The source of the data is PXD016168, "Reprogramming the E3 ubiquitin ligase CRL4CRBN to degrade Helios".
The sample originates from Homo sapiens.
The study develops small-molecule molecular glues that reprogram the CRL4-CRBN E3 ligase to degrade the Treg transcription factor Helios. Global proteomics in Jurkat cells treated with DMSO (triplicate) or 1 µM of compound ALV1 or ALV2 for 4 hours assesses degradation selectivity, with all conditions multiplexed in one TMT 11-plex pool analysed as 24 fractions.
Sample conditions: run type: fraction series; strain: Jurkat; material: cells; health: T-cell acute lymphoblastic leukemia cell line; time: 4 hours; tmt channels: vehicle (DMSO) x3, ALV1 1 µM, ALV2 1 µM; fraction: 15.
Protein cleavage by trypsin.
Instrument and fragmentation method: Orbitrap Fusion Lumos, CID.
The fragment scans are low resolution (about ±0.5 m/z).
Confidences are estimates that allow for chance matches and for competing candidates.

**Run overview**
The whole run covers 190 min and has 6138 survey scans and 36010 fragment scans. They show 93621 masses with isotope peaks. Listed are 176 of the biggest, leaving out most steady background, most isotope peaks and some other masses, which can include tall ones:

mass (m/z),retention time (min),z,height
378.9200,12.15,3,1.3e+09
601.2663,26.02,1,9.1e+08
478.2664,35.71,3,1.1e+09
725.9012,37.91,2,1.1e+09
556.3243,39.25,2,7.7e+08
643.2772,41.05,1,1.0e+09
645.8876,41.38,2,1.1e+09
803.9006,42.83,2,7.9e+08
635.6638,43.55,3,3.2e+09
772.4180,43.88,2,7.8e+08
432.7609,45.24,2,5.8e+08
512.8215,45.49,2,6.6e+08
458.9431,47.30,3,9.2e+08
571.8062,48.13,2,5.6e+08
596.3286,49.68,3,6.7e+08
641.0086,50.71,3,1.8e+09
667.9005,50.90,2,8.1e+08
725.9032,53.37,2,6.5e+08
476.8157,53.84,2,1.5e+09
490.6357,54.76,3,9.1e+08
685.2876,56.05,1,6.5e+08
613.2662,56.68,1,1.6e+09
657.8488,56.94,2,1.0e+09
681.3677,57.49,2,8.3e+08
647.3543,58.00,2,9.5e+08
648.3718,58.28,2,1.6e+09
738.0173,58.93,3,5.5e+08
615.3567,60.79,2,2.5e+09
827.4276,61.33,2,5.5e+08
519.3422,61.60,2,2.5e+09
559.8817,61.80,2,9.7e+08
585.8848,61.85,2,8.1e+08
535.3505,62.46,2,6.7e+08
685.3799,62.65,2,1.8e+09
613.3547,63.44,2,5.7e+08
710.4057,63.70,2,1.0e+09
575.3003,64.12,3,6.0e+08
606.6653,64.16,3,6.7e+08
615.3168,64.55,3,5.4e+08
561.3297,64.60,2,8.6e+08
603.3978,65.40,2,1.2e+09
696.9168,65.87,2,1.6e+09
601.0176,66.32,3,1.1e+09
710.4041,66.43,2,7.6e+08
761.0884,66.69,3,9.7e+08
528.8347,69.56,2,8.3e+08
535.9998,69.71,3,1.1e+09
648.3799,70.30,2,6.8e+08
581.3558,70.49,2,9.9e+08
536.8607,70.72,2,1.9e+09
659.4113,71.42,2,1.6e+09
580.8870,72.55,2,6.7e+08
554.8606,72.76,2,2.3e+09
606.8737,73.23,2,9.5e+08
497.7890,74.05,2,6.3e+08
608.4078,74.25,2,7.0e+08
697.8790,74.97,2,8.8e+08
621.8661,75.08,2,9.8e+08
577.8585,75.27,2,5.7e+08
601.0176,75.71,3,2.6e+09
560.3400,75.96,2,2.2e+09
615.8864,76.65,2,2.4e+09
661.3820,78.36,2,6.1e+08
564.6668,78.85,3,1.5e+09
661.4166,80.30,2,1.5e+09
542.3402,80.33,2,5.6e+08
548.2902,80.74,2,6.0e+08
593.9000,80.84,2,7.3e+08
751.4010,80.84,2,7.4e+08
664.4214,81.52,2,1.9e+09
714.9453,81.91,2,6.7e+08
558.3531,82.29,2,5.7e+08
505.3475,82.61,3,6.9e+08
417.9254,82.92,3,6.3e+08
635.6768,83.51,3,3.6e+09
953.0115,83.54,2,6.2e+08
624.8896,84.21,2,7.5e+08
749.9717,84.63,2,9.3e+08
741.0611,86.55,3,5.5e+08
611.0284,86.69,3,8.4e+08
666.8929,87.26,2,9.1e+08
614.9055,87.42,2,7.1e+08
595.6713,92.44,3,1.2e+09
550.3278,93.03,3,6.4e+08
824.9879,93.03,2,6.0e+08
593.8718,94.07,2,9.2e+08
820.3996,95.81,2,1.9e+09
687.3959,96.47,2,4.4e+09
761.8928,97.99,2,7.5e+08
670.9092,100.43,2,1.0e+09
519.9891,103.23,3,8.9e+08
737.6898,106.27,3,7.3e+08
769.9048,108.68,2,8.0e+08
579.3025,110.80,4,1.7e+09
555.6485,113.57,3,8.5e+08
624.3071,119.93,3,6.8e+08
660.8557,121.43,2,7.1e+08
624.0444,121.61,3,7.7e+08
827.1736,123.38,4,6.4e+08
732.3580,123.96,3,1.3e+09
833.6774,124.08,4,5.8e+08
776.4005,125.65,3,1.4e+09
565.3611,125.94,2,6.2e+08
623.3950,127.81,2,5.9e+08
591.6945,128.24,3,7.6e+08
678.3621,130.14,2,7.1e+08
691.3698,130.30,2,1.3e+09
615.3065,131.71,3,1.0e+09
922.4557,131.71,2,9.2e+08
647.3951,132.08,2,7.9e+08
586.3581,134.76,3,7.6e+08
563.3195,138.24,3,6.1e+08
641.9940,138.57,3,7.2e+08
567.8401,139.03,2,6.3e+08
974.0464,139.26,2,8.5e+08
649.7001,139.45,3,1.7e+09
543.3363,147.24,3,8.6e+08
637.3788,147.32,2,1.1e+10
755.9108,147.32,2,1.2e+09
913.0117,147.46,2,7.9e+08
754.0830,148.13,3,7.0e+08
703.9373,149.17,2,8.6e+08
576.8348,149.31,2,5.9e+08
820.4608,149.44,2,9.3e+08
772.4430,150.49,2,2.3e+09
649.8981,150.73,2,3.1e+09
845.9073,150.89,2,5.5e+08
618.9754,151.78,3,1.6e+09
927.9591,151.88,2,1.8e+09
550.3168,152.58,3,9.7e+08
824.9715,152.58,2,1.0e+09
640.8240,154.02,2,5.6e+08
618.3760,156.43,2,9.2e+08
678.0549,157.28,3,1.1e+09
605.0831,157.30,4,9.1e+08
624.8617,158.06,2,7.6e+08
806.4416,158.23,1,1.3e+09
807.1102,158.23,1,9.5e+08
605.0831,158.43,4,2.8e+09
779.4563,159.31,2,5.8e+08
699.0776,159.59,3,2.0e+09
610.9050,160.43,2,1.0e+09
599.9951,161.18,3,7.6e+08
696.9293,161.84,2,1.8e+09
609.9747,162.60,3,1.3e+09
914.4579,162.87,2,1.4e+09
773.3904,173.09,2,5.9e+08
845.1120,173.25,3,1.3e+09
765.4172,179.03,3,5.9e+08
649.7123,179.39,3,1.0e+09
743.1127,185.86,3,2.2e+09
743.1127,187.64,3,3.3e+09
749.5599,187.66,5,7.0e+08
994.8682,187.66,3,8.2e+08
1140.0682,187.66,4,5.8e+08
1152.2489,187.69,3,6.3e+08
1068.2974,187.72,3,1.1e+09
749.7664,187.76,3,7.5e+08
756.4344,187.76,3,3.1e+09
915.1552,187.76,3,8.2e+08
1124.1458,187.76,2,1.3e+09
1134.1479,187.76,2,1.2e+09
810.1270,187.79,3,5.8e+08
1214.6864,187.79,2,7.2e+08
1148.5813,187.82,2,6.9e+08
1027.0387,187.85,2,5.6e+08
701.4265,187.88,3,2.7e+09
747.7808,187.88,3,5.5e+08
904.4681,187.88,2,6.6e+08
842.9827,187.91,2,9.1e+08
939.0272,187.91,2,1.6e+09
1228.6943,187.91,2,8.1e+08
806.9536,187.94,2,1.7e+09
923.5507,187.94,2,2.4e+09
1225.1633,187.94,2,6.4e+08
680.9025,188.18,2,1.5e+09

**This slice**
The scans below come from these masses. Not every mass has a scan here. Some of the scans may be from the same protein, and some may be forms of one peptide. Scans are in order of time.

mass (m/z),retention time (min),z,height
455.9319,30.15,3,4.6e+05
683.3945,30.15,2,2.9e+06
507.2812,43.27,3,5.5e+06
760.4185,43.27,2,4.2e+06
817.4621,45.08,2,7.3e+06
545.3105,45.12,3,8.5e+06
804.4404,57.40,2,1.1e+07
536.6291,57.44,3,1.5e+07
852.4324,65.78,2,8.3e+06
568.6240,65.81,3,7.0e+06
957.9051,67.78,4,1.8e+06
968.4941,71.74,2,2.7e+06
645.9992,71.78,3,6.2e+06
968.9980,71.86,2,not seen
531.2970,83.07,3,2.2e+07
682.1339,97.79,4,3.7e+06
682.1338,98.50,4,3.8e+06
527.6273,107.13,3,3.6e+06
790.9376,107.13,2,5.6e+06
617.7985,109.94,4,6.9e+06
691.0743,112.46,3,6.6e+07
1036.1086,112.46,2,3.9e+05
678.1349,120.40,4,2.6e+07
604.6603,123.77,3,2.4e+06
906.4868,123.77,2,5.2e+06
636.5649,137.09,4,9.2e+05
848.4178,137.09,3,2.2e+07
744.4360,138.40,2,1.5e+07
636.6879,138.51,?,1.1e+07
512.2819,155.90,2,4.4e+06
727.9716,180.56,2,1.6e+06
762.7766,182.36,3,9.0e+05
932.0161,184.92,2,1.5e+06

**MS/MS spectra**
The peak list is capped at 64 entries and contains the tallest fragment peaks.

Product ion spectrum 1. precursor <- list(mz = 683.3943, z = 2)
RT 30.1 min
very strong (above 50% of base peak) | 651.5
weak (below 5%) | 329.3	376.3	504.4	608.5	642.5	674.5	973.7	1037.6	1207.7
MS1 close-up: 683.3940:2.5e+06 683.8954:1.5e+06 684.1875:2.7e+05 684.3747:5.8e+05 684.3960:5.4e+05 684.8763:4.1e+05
Peak identities:
- 1037.6: y7
- 504.4: y2
- 329.3: b1
- 376.3: y1
Plausible peptides: {"[TMT6plex]-VSM[Oxidation]EAVQK[TMT6plex]": "fairly high, 90%"}

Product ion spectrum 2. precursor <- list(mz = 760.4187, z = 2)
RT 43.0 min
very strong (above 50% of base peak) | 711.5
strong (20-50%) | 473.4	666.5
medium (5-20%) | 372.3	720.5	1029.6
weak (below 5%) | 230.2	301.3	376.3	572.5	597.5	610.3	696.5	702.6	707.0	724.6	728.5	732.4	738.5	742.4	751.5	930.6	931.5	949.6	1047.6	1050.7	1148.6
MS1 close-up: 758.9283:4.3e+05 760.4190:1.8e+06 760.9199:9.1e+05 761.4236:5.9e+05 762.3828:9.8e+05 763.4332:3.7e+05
Peak identities:
- 711.5: precursor-H3PO4++
- 473.4: y2
- 666.5: b5-H3PO4
- 1029.6: b8-H2O
- 372.3: b2
- 1047.6: b8
- 1148.6: y8
- 751.5: precursor-H2O++
- 1050.7: y8-H3PO4
- 738.5: y5-H2O
- 572.5: y3
- 949.6: b8-H3PO4
- 301.3: b1
- 376.3: y1
- 597.5: b4
- 930.6: b7-H2O
Plausible peptides: {"[TMT6plex]-AAPQS[Phospho]PSVPK[TMT6plex]": "fairly high, 95%"}

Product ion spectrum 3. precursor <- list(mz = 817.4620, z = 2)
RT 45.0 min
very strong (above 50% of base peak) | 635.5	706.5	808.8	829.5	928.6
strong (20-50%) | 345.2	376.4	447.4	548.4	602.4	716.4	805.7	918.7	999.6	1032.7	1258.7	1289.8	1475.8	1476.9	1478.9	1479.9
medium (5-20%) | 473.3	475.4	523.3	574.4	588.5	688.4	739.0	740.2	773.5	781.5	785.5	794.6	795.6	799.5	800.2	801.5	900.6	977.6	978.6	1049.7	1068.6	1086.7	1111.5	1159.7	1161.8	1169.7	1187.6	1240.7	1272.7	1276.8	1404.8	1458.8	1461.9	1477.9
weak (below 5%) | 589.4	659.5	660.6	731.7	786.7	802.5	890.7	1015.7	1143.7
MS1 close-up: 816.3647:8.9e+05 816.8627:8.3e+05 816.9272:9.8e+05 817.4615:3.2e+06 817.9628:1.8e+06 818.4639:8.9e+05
Peak identities:
- 706.5: y5
- 928.6: b6
- 808.8: precursor-H2O++
- 829.5: b5
- 635.5: y4
- 999.6: b7
- 716.4: b4
- 805.7: y6
- 1032.7: y8
- 376.4: y1
- 602.4: b3
- 1289.8: y10
- 345.2: b1
- 548.4: y3
- 1258.7: b10
- 918.7: y7
- 447.4: y2
- 1086.7: b8
- 1161.8: y9
- 801.5: a5
- 473.3: b2
- 1240.7: b10-H2O
- 574.4: a3
- 900.6: a6 or y7-H2O
- 688.4: a4
- 1169.7: b9-H2O
- 1187.6: b9
- 1272.7: y10-NH3
- 1159.7: a9
- 1068.6: b8-H2O
- 1015.7: y8-NH3
- 1143.7: y9-H2O
Plausible peptides: {"[TMT6plex]-DQENLVASTAK[TMT6plex]": "high, 99%"}

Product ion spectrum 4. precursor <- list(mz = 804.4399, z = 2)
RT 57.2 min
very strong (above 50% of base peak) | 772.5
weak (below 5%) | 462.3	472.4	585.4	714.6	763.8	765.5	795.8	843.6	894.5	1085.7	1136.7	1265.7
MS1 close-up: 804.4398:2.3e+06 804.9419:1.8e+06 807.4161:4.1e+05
Peak identities:
- 795.8: precursor-H2O++
- 714.6: b4
- 843.6: b5
- 472.4: b2
- 1085.7: b7
- 585.4: b3
Plausible peptides: {"[TMT6plex]-LELEENQM[Oxidation]K[TMT6plex]": "fairly high, 90%"}

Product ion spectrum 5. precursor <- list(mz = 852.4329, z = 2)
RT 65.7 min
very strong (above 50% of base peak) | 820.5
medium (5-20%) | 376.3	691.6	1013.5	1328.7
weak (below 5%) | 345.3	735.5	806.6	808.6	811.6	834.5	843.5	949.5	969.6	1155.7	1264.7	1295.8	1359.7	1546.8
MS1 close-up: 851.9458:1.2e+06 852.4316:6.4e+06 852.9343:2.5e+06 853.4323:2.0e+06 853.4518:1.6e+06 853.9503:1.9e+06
Peak identities:
- 691.6: y4
- 376.3: y1
- 1013.5: b7
- 1328.7: b10
- 843.5: precursor-H2O++
- 969.6: y6
- 1359.7: y10
- 345.3: b1
- 1155.7: y8
- 735.5: b5
Plausible peptides: {"[TMT6plex]-DGM[Oxidation]SVYDSLDK[TMT6plex]": "high, 99%"}

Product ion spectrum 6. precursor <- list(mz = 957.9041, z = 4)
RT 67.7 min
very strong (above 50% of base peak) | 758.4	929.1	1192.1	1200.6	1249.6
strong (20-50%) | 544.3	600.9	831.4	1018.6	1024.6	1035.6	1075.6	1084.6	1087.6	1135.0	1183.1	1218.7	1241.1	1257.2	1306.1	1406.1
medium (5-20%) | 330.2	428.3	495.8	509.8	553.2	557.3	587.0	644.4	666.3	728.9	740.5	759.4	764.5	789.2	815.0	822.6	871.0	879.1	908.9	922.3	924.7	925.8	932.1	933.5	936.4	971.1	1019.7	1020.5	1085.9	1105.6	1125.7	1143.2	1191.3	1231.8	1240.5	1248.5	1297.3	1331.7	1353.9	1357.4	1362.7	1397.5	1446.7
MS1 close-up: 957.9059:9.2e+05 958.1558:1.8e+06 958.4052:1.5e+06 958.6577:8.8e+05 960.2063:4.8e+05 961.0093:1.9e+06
Peak identities:
- 1249.6: y22++
- 758.4: b5
- 1192.1: y21++
- 1200.6: b9-H2O or y22-H3PO4++
- 1306.1: y23++
- 1018.6: b7
- 1087.6: b8-H2O
- 1135.0: y20++
- 1406.1: y25++
- 1035.6: y19-H3PO4++
- 1257.2: y23-H3PO4++
- 1218.7: b9
- 1084.6: y19++
- 933.5: precursor-H3PO4++++
- 1446.7: b11
- 936.4: y17++
- 1240.5: y11
- 1331.7: b10
- 1362.7: y24++
- 1105.6: b8
- 1019.7: b7 isotope
- 815.0: y15++
- 879.1: y16++
- 764.5: y14++
- 557.3: b3
- 1357.4: y25-H3PO4++
- 971.1: y18-H3PO4++
- 1125.7: y10
- 759.4: b5 isotope
- 644.4: b4
- 728.9: y13++
- 908.9: y24+++
- 740.5: b5-H2O
Plausible peptides: {"[TMT6plex]-DPDSNPYSLLDNTES[Phospho]DQTADTDASESHHSTNR": "fairly high, 95%"}

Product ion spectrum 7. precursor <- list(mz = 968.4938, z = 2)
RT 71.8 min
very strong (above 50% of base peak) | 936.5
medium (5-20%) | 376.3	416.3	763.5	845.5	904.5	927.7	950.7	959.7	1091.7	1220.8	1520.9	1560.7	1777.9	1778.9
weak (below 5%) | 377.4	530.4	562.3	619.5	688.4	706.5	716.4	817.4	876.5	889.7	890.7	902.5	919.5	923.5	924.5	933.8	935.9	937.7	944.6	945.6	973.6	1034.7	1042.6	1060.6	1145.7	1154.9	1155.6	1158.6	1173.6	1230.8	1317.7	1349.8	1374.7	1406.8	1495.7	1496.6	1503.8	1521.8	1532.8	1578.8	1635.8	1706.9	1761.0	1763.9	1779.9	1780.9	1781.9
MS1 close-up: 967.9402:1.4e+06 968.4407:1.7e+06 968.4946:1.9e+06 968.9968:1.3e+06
Peak identities:
- 959.7: precursor-H2O++
- 1091.7: y9
- 1520.9: y13
- 763.5: y5
- 1560.7: b14
- 376.3: y1
- 845.5: b6
- 416.3: b2
- 1220.8: y10
- 716.4: b5
- 902.5: b7
- 1060.6: b9
- 1406.8: y12
- 876.5: y6
- 1173.6: b10
- 619.5: y3
- 706.5: y4
- 1034.7: y8
- 1230.8: b11
- 1374.7: b13
- 1635.8: y14
- 1155.6: b10-H2O
- 530.4: b3
- 1317.7: b12
- 973.6: b8
- 1042.6: b9-H2O
- 377.4: y1 isotope
- 1521.8: y13 isotope
Plausible peptides: {"[TMT6plex]-ADNGEEGASLGSGWK[TMT6plex]": "high, 99%"}

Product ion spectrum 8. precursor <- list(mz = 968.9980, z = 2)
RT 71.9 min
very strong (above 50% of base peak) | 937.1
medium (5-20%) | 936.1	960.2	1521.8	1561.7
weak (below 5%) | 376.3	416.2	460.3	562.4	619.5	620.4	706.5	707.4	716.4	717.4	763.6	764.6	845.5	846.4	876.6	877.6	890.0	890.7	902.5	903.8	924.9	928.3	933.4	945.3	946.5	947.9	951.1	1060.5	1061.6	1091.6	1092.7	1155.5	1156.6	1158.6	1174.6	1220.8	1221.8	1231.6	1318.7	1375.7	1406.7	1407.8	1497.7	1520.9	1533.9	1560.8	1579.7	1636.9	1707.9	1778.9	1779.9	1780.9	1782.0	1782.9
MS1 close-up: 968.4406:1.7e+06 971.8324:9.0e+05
Relative to scan 7, the neutral mass is about 1.01 Da heavier. The peaks in common include that scan's b2, y1, y5, y6 and y10.
Peak identities:
- 960.2: precursor-H2O++
- 1521.8: y13
- 1561.7: b14
- 376.3: y1
- 416.2: b2
- 763.6: y5
- 846.4: b6
- 1174.6: b10
- 1636.9: y14
- 1220.8: y10
- 1156.6: b10-H2O
- 562.4: y2
- 876.6: y6
- 1231.6: b11
Plausible peptides: {"[TMT6plex]-ADN[Deamidated]GEEGASLGSGWK[TMT6plex]": "medium, 80%", "[TMT6plex]-ADNGEEGASLGSGWK[TMT6plex] selected as M+1": "very low, 10%"}

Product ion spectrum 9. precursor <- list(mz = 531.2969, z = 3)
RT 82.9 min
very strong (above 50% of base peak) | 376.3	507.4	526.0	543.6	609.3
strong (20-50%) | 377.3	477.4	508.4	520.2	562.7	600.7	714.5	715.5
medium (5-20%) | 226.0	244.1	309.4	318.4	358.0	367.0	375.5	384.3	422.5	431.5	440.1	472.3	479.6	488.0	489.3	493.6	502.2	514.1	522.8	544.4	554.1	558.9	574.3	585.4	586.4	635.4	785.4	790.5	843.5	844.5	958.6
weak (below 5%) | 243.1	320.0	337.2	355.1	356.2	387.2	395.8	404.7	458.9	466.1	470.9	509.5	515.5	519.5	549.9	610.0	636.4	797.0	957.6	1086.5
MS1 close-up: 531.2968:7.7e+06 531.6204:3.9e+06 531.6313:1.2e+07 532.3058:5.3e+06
Relative to scan 4, this peptide measures about 16.00 Da lighter. The peaks in common include scan 4's b2, b3, b4 and b5.
Peak identities:
- 376.3: y1
- 543.6: b7++
- 507.4: y2
- 609.3: b8++
- 508.4: y2 isotope
- 714.5: b4
- 377.3: y1 isotope
- 358.0: b4++
- 375.5: y4++
- 585.4: b3
- 479.6: b6++
- 843.5: b5
- 422.5: b5++
- 635.4: y3
- 489.3: y2-H2O
- 472.3: b2
- 957.6: b6
Plausible peptides: {"[TMT6plex]-LELEENQMK[TMT6plex]": "high, 99%"}

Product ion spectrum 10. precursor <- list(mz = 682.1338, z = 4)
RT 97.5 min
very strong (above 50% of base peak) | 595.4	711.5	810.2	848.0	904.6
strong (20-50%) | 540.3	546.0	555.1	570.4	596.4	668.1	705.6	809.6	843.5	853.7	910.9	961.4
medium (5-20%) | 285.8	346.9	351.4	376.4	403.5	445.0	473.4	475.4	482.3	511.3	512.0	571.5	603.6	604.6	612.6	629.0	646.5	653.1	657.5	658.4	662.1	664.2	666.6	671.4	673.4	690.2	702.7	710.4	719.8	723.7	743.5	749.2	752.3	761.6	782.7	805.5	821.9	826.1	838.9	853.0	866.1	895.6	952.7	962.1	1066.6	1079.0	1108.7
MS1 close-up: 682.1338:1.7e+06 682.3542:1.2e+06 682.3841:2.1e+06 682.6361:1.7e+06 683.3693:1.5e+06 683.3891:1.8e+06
Peak identities:
- 711.5: y10++
- 595.4: b3
- 961.4: y15++
- 555.1: b8++
- 570.4: y3
- 809.6: y12++
- 910.9: y14++
- 540.3: y12+++
- 596.4: b3 isotope
- 376.4: y1
- 662.1: y9++
- 403.5: b5++
- 666.6: y4-NH3
- 482.3: b2
- 653.1: b10++
- 511.3: b7++
- 853.0: y13++
- 571.5: y3 isotope
- 473.4: y2
- 603.6: b9++
- 285.8: y3++
- 346.9: b4++
- 612.6: y8++
- 805.5: b5
- 1108.7: b8
- 749.2: y18+++
Plausible peptides: {"[TMT6plex]-DHIPITDSPVVVQQHM[Oxidation]LPPK[TMT6plex]": "high, 99%"}

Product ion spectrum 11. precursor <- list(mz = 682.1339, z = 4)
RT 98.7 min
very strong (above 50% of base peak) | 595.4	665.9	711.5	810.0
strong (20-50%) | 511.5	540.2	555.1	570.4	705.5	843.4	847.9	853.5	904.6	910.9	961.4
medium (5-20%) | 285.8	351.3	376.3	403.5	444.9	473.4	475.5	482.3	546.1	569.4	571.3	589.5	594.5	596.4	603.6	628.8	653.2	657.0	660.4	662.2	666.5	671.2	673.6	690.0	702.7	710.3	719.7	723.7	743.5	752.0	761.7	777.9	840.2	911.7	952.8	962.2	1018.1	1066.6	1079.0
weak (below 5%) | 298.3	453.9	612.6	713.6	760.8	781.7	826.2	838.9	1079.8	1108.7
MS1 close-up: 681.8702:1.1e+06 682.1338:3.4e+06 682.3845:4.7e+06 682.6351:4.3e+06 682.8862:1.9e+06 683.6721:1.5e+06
Same precursor as scan 10. Shared peaks include that scan's y2, y3, y3++, y9++, y10++, y12+++, y14++ and y15++.
Peak identities:
- 711.5: y10++
- 595.4: b3
- 961.4: y15++
- 555.1: b8++
- 853.5: y13++
- 540.2: y12+++
- 570.4: y3
- 511.5: b7++
- 910.9: y14++
- 596.4: b3 isotope
- 662.2: y9++
- 403.5: b5++
- 482.3: b2
- 666.5: y4-NH3
- 1066.6: y17++
- 719.7: b17+++
- 571.3: y3 isotope
- 603.6: b9++
- 653.2: b10++
- 376.3: y1
- 285.8: y3++
- 473.4: y2
- 1108.7: b8
- 453.9: b6++
- 298.3: b3++
Plausible peptides: {"[TMT6plex]-DHIPITDSPVVVQQHM[Oxidation]LPPK[TMT6plex]": "high, 99%"}

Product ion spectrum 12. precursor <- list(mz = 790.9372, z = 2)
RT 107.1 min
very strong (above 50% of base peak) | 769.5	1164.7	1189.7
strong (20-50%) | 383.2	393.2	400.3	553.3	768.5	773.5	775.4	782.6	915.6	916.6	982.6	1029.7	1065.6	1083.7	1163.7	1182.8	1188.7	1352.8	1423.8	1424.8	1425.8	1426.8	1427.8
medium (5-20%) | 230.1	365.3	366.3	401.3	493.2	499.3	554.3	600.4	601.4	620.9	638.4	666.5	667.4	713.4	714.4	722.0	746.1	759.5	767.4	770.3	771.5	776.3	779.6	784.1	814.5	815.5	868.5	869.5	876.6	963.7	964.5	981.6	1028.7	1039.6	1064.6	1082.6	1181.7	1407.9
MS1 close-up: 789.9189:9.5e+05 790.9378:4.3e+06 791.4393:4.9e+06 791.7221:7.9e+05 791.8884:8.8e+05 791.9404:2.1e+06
Peak identities:
- 400.3: y3
- 1163.7: b8-H2O
- 383.2: y3-NH3
- 553.3: b2
- 1188.7: y10
- 915.6: y8
- 393.2: b1
- 767.4: b4
- 1082.6: b7
- 600.4: y5
- 713.4: y6
- 666.5: b3
- 1064.6: b7-H2O
- 1028.7: y9
- 868.5: b5
- 814.5: y7
- 554.3: b2 isotope
- 499.3: y4
- 981.6: b6
- 401.3: y3 isotope
- 365.3: a1
- 1181.7: b8
- 638.4: a3
- 714.4: y6 isotope
- 963.7: b6-H2O
Plausible peptides: {"[TMT6plex]-YC[Carbamidomethyl]LTTLTVPQR": "high, 99%"}

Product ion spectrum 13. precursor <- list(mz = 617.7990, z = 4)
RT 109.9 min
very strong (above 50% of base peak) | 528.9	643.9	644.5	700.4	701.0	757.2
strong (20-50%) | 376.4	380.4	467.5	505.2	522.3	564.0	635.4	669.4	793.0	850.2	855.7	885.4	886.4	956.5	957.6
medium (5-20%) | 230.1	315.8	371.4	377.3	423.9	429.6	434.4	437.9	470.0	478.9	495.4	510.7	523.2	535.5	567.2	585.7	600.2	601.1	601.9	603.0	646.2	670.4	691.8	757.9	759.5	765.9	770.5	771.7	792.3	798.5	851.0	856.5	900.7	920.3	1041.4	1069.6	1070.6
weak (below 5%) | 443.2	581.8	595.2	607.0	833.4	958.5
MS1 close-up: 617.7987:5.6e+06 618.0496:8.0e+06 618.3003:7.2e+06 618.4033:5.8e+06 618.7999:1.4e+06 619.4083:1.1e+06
Peak identities:
- 700.4: y11++
- 643.9: y10++
- 528.9: y13+++
- 757.2: y12++
- 564.0: y9++
- 956.5: b6
- 885.4: b5
- 376.4: y9+++
- 850.2: y14++
- 380.4: y6++
- 467.5: y11+++
- 855.7: b12++
- 669.4: b3
- 957.6: b6 isotope
- 505.2: y12+++
- 886.4: b5 isotope
- 522.3: b2
- 920.3: b13++
- 1069.6: b7 or b16++
- 567.2: y14+++
- 429.6: y10+++
- 437.9: y7++
- 1041.4: b15++ or a7
- 495.4: y8++
- 792.3: y13++
- 770.5: b4
- 315.8: y5++
- 670.4: b3 isotope
- 900.7: y15++
- 523.2: b2 isotope
- 856.5: y7-H2O
- 759.5: y6
Plausible peptides: {"[TMT6plex]-YEFTDALLC[Carbamidomethyl]HDDELEGRR": "high, 99%"}

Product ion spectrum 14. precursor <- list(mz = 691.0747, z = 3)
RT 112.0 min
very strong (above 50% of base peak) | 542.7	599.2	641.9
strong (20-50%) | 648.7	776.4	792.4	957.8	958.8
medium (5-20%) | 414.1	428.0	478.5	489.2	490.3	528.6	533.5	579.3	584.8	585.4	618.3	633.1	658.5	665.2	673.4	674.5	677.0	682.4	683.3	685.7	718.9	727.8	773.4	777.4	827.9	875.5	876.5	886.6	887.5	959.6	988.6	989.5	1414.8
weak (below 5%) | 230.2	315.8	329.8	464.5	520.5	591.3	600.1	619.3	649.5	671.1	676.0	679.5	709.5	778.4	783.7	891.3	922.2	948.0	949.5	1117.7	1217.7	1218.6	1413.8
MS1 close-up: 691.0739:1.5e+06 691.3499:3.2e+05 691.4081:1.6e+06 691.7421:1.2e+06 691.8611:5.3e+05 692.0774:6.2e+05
Peak identities:
- 599.2: b7++
- 542.7: b6++
- 648.7: b8++
- 776.4: y7
- 792.4: b11++
- 875.5: y8
- 428.0: b4++
- 489.2: y4
- 777.4: y7 isotope
- 478.5: b5++
- 718.9: b10-H2O++ or b10-NH3++
- 827.9: b12++
- 988.6: y9
- 658.5: b2
- 490.3: y4 isotope
- 618.3: y5
- 329.8: b2++
- 1217.7: y11
- 1413.8: y13
Plausible peptides: {"[TMT6plex]-AK[TMT6plex]PVTQIVSAEAWGR": "high, 99%"}

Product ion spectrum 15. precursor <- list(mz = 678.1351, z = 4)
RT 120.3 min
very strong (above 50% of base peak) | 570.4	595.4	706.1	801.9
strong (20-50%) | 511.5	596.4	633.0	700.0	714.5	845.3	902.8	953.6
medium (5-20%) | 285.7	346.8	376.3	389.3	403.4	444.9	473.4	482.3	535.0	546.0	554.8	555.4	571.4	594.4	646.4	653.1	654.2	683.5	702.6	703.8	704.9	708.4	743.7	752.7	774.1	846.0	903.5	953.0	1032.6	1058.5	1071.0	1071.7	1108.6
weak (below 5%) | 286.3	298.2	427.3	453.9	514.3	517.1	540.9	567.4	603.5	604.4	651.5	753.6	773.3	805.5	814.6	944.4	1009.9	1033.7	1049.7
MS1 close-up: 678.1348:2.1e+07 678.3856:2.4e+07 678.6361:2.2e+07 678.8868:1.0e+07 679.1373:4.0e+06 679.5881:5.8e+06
Relative to scan 10, this peptide measures about 15.99 Da lighter. The peaks in common include that scan's b8, b8++, b9++, b10++, y1, y2, y3 and y3++. Shifted by that mass, divided by the ion's charge: that scan's y8++ to 604.4, y10++ to 703.8, y12++ to 801.9, y12+++ to 535.0, y13++ to 845.3.
Peak identities:
- 706.1: y17+++
- 595.4: b3
- 801.9: y12++
- 570.4: y3
- 714.5: b17+++
- 596.4: b3 isotope
- 845.3: y13++
- 902.8: y14++
- 633.0: b15+++
- 511.5: b7++
- 554.8: b8++
- 482.3: b2
- 571.4: y3 isotope
- 953.0: y15++
- 1071.0: b17++
- 403.4: b5++
- 535.0: y12+++
- 703.8: y10++
- 1058.5: y17++
- 653.1: b10++
- 285.7: y3++
- 376.3: y1
- 702.6: b11++
- 473.4: y2
- 346.8: b4++
- 1108.6: b8
- 683.5: y4
- 453.9: b6++
- 1009.9: y16++
- 604.4: y8++
- 805.5: b5
- 298.2: b3++
- 603.5: b9++
- 567.4: a3
- 814.6: y5
Plausible peptides: {"[TMT6plex]-DHIPITDSPVVVQQHMLPPK[TMT6plex]": "high, 99%"}

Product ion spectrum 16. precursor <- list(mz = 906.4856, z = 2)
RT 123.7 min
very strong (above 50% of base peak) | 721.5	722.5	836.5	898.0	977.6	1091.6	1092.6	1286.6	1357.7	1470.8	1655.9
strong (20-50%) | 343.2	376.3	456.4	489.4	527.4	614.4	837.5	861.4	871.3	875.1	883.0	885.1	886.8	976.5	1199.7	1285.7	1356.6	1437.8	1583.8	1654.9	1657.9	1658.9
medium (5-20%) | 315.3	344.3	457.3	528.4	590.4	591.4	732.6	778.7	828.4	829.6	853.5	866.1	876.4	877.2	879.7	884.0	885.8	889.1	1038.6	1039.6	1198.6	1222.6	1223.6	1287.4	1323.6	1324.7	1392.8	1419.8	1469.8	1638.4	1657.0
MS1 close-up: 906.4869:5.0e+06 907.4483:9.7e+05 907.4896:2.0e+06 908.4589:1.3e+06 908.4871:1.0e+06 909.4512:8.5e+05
Peak identities:
- 721.5: y4
- 1091.6: b8
- 836.5: y5
- 456.4: b2
- 976.5: b7
- 343.2: b1
- 837.5: y5 isotope
- 527.4: b3
- 376.3: y1
- 1285.7: y9
- 1356.6: y10
- 614.4: b4
- 861.4: b6
- 489.4: y2
- 590.4: y3
- 457.3: b2 isotope
- 1469.8: y11
- 1198.6: y8
- 1038.6: y7
- 1323.6: b10
- 1222.6: b9
- 315.3: a1
Plausible peptides: {"[TMT6plex]-LLASC[Carbamidomethyl]SDDMTLK[TMT6plex]": "high, 99%"}

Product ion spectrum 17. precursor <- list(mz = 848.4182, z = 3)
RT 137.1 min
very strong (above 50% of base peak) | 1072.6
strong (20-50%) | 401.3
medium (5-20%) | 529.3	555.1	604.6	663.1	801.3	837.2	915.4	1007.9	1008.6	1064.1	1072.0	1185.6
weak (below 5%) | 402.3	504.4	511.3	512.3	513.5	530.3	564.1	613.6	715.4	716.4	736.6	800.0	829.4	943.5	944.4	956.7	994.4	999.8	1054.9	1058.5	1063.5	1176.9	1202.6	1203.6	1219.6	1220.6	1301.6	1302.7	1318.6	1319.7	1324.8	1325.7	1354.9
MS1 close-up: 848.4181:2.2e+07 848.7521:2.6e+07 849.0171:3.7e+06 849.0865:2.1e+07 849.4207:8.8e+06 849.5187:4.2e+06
Peak identities:
- 401.3: y3
- 663.1: b10++
- 604.6: b9-H2O++
- 1072.0: b16++
- 555.1: b8-H2O++
- 801.3: b12++
- 915.4: b14++
- 529.3: y4
- 1007.9: b15++
- 402.3: y3 isotope
- 613.6: b9++
- 1219.6: y9
- 943.5: y7
- 1220.6: y9 isotope
- 736.6: b11++
- 530.3: y4 isotope
- 1318.6: y10
- 944.4: y7 isotope
- 715.4: y5
- 829.4: y6
- 1319.7: y10 isotope
- 1324.8: b10
- 1325.7: b10 isotope
- 716.4: y5 isotope
Plausible peptides: {"[TMT6plex]-DVHEDSLTVVFENNWQPER": "high, 99%"}

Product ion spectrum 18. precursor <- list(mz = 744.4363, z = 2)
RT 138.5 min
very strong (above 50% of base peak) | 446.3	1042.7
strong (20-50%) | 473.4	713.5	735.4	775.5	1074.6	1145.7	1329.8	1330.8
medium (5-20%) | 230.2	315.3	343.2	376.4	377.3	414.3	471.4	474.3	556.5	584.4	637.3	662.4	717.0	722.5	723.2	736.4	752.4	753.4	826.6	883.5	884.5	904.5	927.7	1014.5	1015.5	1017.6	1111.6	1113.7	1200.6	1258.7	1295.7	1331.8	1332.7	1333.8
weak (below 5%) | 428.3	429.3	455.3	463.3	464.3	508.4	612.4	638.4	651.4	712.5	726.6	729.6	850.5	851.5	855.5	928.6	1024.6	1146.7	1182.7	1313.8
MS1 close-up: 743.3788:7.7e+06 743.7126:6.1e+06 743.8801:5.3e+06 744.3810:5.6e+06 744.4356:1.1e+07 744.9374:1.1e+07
Peak identities:
- 1042.7: b8
- 446.3: y4
- 1145.7: y11
- 713.5: b5
- 1074.6: y10
- 735.4: precursor-H2O++
- 775.5: y7
- 343.2: b1
- 826.6: b6
- 584.4: b4
- 414.3: b2
- 904.5: y8
- 471.4: b3
- 1200.6: b10
- 315.3: a1
- 1113.7: b9
- 927.7: b7
- 662.4: y6
- 1017.6: y9
- 1295.7: b11-H2O
- 556.5: a4
- 1182.7: b10-H2O
- 428.3: y4-H2O
- 1313.8: b11
- 1146.7: y11 isotope
- 928.6: b7 isotope
- 1024.6: b8-H2O
Plausible peptides: {"[TMT6plex]-LAGLELTDASLR": "high, 99%"}

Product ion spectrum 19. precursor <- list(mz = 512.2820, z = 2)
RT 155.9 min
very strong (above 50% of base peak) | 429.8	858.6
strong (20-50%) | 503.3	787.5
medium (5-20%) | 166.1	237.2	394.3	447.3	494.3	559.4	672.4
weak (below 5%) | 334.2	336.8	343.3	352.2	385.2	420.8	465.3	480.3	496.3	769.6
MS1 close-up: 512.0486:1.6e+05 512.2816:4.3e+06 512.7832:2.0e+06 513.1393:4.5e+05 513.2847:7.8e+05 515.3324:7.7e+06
Peak identities:
- 858.6: b6
- 503.3: precursor-H2O++
- 787.5: b5
- 166.1: y1
- 559.4: b3
- 672.4: b4
- 447.3: y4-H2O
- 237.2: y2
- 334.2: y3-H2O
- 352.2: y3
- 769.6: b5-H2O
- 343.3: b1
- 465.3: y4
Plausible peptides: {"[TMT6plex]-ISELDAF": "high, 99%"}

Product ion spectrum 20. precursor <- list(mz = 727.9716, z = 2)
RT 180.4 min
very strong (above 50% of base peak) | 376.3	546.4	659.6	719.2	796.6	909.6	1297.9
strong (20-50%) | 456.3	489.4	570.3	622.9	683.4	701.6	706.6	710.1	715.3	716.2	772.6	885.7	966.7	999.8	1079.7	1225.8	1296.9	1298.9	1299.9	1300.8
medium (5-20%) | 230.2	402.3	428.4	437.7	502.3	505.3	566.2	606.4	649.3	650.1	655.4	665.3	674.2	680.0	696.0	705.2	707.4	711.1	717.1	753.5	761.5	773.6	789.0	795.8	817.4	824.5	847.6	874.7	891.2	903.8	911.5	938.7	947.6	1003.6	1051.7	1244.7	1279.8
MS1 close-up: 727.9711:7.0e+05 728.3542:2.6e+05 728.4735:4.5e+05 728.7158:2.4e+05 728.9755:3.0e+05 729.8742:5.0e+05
Peak identities:
- 546.4: y3
- 719.2: precursor-H2O++
- 796.6: b5
- 909.6: b6
- 659.6: y4
- 376.3: y1
- 683.4: b4
- 999.8: y7
- 456.3: b2
- 1079.7: b8
- 772.6: y5
- 966.7: b7
- 570.3: b3
- 489.4: y2
- 885.7: y6
- 938.7: a7
- 655.4: a4
- 1051.7: a8
- 428.4: a2
- 773.6: y5 isotope
Plausible peptides: {"[TMT6plex]-PENLLLGLK[TMT6plex]": "high, 99%"}

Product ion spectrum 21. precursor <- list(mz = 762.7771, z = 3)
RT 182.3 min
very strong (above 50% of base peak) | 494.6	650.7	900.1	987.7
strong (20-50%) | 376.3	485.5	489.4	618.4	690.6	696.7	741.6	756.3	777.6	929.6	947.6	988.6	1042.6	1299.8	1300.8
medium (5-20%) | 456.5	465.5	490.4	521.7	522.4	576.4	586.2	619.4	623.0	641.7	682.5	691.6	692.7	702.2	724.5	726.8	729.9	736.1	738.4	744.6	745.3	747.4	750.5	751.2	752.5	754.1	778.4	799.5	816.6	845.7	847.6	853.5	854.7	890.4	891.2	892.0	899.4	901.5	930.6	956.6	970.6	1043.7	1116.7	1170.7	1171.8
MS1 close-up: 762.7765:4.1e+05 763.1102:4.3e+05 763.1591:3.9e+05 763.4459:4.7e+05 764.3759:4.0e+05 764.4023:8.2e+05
Peak identities:
- 650.7: b9++
- 987.7: y7
- 494.6: y7++
- 376.3: y1
- 618.4: b3
- 988.6: y7 isotope
- 489.4: y2
- 1299.8: b9
- 929.6: b6
- 777.6: y5
- 1042.6: b7
- 576.4: y3
- 1170.7: b8
- 930.6: b6 isotope
- 623.0: y9++
- 619.4: b3 isotope
- 816.6: b5
- 736.1: y11++
- 1116.7: y8
- 1171.8: b8 isotope
- 970.6: y7-NH3
- 778.4: y5 isotope
- 490.4: y2 isotope
- 586.2: b8++
Plausible peptides: {"[TMT6plex]-M[Oxidation]QIPTLLQEPLSNSLK[TMT6plex]": "high, 99%"}

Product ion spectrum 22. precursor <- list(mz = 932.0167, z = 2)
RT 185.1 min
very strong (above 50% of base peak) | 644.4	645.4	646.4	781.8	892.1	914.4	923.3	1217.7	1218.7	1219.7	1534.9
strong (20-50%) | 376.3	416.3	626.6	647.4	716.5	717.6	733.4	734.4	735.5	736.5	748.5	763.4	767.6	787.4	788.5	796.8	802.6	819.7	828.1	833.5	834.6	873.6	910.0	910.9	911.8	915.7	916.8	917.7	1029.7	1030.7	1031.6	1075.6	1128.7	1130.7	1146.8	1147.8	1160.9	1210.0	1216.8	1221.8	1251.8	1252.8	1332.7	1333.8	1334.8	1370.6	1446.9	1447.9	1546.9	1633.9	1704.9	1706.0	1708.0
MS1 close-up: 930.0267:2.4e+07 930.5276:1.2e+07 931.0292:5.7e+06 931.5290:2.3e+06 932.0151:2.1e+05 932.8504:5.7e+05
Peak identities:
- 1219.7: y8
- 644.4: b4
- 923.3: precursor-H2O++
- 1534.9: y11
- 802.6: y5
- 626.6: b4-H2O
- 376.3: y1
- 873.6: y6
- 1130.7: a8
Plausible peptides: {"[TMT6plex]-VPFAWC[Carbamidomethyl]APESLK[TMT6plex]": "medium, 70%"}

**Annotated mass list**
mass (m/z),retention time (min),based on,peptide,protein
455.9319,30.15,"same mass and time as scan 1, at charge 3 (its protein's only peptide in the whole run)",[TMT6plex]-VSM[Oxidation]EAVQK[TMT6plex],CRYZL1 (rests on one peptide)
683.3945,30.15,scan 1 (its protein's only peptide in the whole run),[TMT6plex]-VSM[Oxidation]EAVQK[TMT6plex],CRYZL1 (rests on one peptide)
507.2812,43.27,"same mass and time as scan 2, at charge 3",[TMT6plex]-AAPQS[Phospho]PSVPK[TMT6plex],NUP155
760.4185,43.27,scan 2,[TMT6plex]-AAPQS[Phospho]PSVPK[TMT6plex],NUP155
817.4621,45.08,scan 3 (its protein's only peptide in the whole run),[TMT6plex]-DQENLVASTAK[TMT6plex],ZBTB11 (rests on one peptide)
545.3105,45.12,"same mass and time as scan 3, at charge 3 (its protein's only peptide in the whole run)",[TMT6plex]-DQENLVASTAK[TMT6plex],ZBTB11 (rests on one peptide)
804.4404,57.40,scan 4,[TMT6plex]-LELEENQM[Oxidation]K[TMT6plex],ABCF2
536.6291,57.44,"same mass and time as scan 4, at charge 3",[TMT6plex]-LELEENQM[Oxidation]K[TMT6plex],ABCF2
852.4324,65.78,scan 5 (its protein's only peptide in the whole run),[TMT6plex]-DGM[Oxidation]SVYDSLDK[TMT6plex],ARAF (rests on one peptide)
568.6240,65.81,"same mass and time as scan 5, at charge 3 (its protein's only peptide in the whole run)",[TMT6plex]-DGM[Oxidation]SVYDSLDK[TMT6plex],ARAF (rests on one peptide)
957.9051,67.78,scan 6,[TMT6plex]-DPDSNPYSLLDNTES[Phospho]DQTADTDASESHHSTNR,FXR1
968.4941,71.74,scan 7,[TMT6plex]-ADNGEEGASLGSGWK[TMT6plex],FBXL19
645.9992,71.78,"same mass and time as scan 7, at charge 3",[TMT6plex]-ADNGEEGASLGSGWK[TMT6plex],FBXL19
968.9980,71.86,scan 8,[TMT6plex]-ADN[Deamidated]GEEGASLGSGWK[TMT6plex] (uncertain),FBXL19
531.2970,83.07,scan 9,[TMT6plex]-LELEENQMK[TMT6plex],ABCF2
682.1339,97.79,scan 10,[TMT6plex]-DHIPITDSPVVVQQHM[Oxidation]LPPK[TMT6plex],NUP155
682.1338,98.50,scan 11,[TMT6plex]-DHIPITDSPVVVQQHM[Oxidation]LPPK[TMT6plex],NUP155
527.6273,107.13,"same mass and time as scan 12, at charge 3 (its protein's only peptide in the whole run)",[TMT6plex]-YC[Carbamidomethyl]LTTLTVPQR,EPC1 (rests on one peptide)
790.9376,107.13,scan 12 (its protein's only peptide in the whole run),[TMT6plex]-YC[Carbamidomethyl]LTTLTVPQR,EPC1 (rests on one peptide)
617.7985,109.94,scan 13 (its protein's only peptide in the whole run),[TMT6plex]-YEFTDALLC[Carbamidomethyl]HDDELEGRR,OGFOD1 (rests on one peptide)
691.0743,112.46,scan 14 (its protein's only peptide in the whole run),[TMT6plex]-AK[TMT6plex]PVTQIVSAEAWGR,TRB (or a close relative) (rests on one peptide)
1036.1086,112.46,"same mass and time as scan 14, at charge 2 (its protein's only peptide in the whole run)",[TMT6plex]-AK[TMT6plex]PVTQIVSAEAWGR,TRB (or a close relative) (rests on one peptide)
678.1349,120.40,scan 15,[TMT6plex]-DHIPITDSPVVVQQHMLPPK[TMT6plex],NUP155
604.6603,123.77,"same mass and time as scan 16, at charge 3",[TMT6plex]-LLASC[Carbamidomethyl]SDDMTLK[TMT6plex],TBL1XR1 (or a close relative)
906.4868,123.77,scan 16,[TMT6plex]-LLASC[Carbamidomethyl]SDDMTLK[TMT6plex],TBL1XR1 (or a close relative)
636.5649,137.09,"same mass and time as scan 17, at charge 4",[TMT6plex]-DVHEDSLTVVFENNWQPER,FXR1
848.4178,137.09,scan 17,[TMT6plex]-DVHEDSLTVVFENNWQPER,FXR1
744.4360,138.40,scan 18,[TMT6plex]-LAGLELTDASLR,FBXL19
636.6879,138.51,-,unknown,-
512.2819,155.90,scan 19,[TMT6plex]-ISELDAF,PSME1
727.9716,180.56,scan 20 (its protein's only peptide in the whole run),[TMT6plex]-PENLLLGLK[TMT6plex],AURKB (rests on one peptide)
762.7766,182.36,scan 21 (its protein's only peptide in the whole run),[TMT6plex]-M[Oxidation]QIPTLLQEPLSNSLK[TMT6plex],ZBTB33 (rests on one peptide)
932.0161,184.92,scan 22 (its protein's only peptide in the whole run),[TMT6plex]-VPFAWC[Carbamidomethyl]APESLK[TMT6plex] (uncertain),"TNK2, if the peptide is right (rests on one peptide)"

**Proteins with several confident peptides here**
- Scans 2, 10, 11 and 15: 2 peptides of Nuclear pore complex protein Nup155 (NUP155, O75694). These scans cover residues 479-498 and 988-997 of its 1391 residues.
- Scans 6 and 17: 2 peptides of RNA-binding protein FXR1 (FXR1, P51114). These scans cover residues 22-40 and 471-502 of its 621 residues.
- Scans 7, 8 and 18: 2 peptides of F-box/LRR-repeat protein 19 (FBXL19, Q6PCT2). These scans cover residues 167-181 and 579-590 of its 694 residues.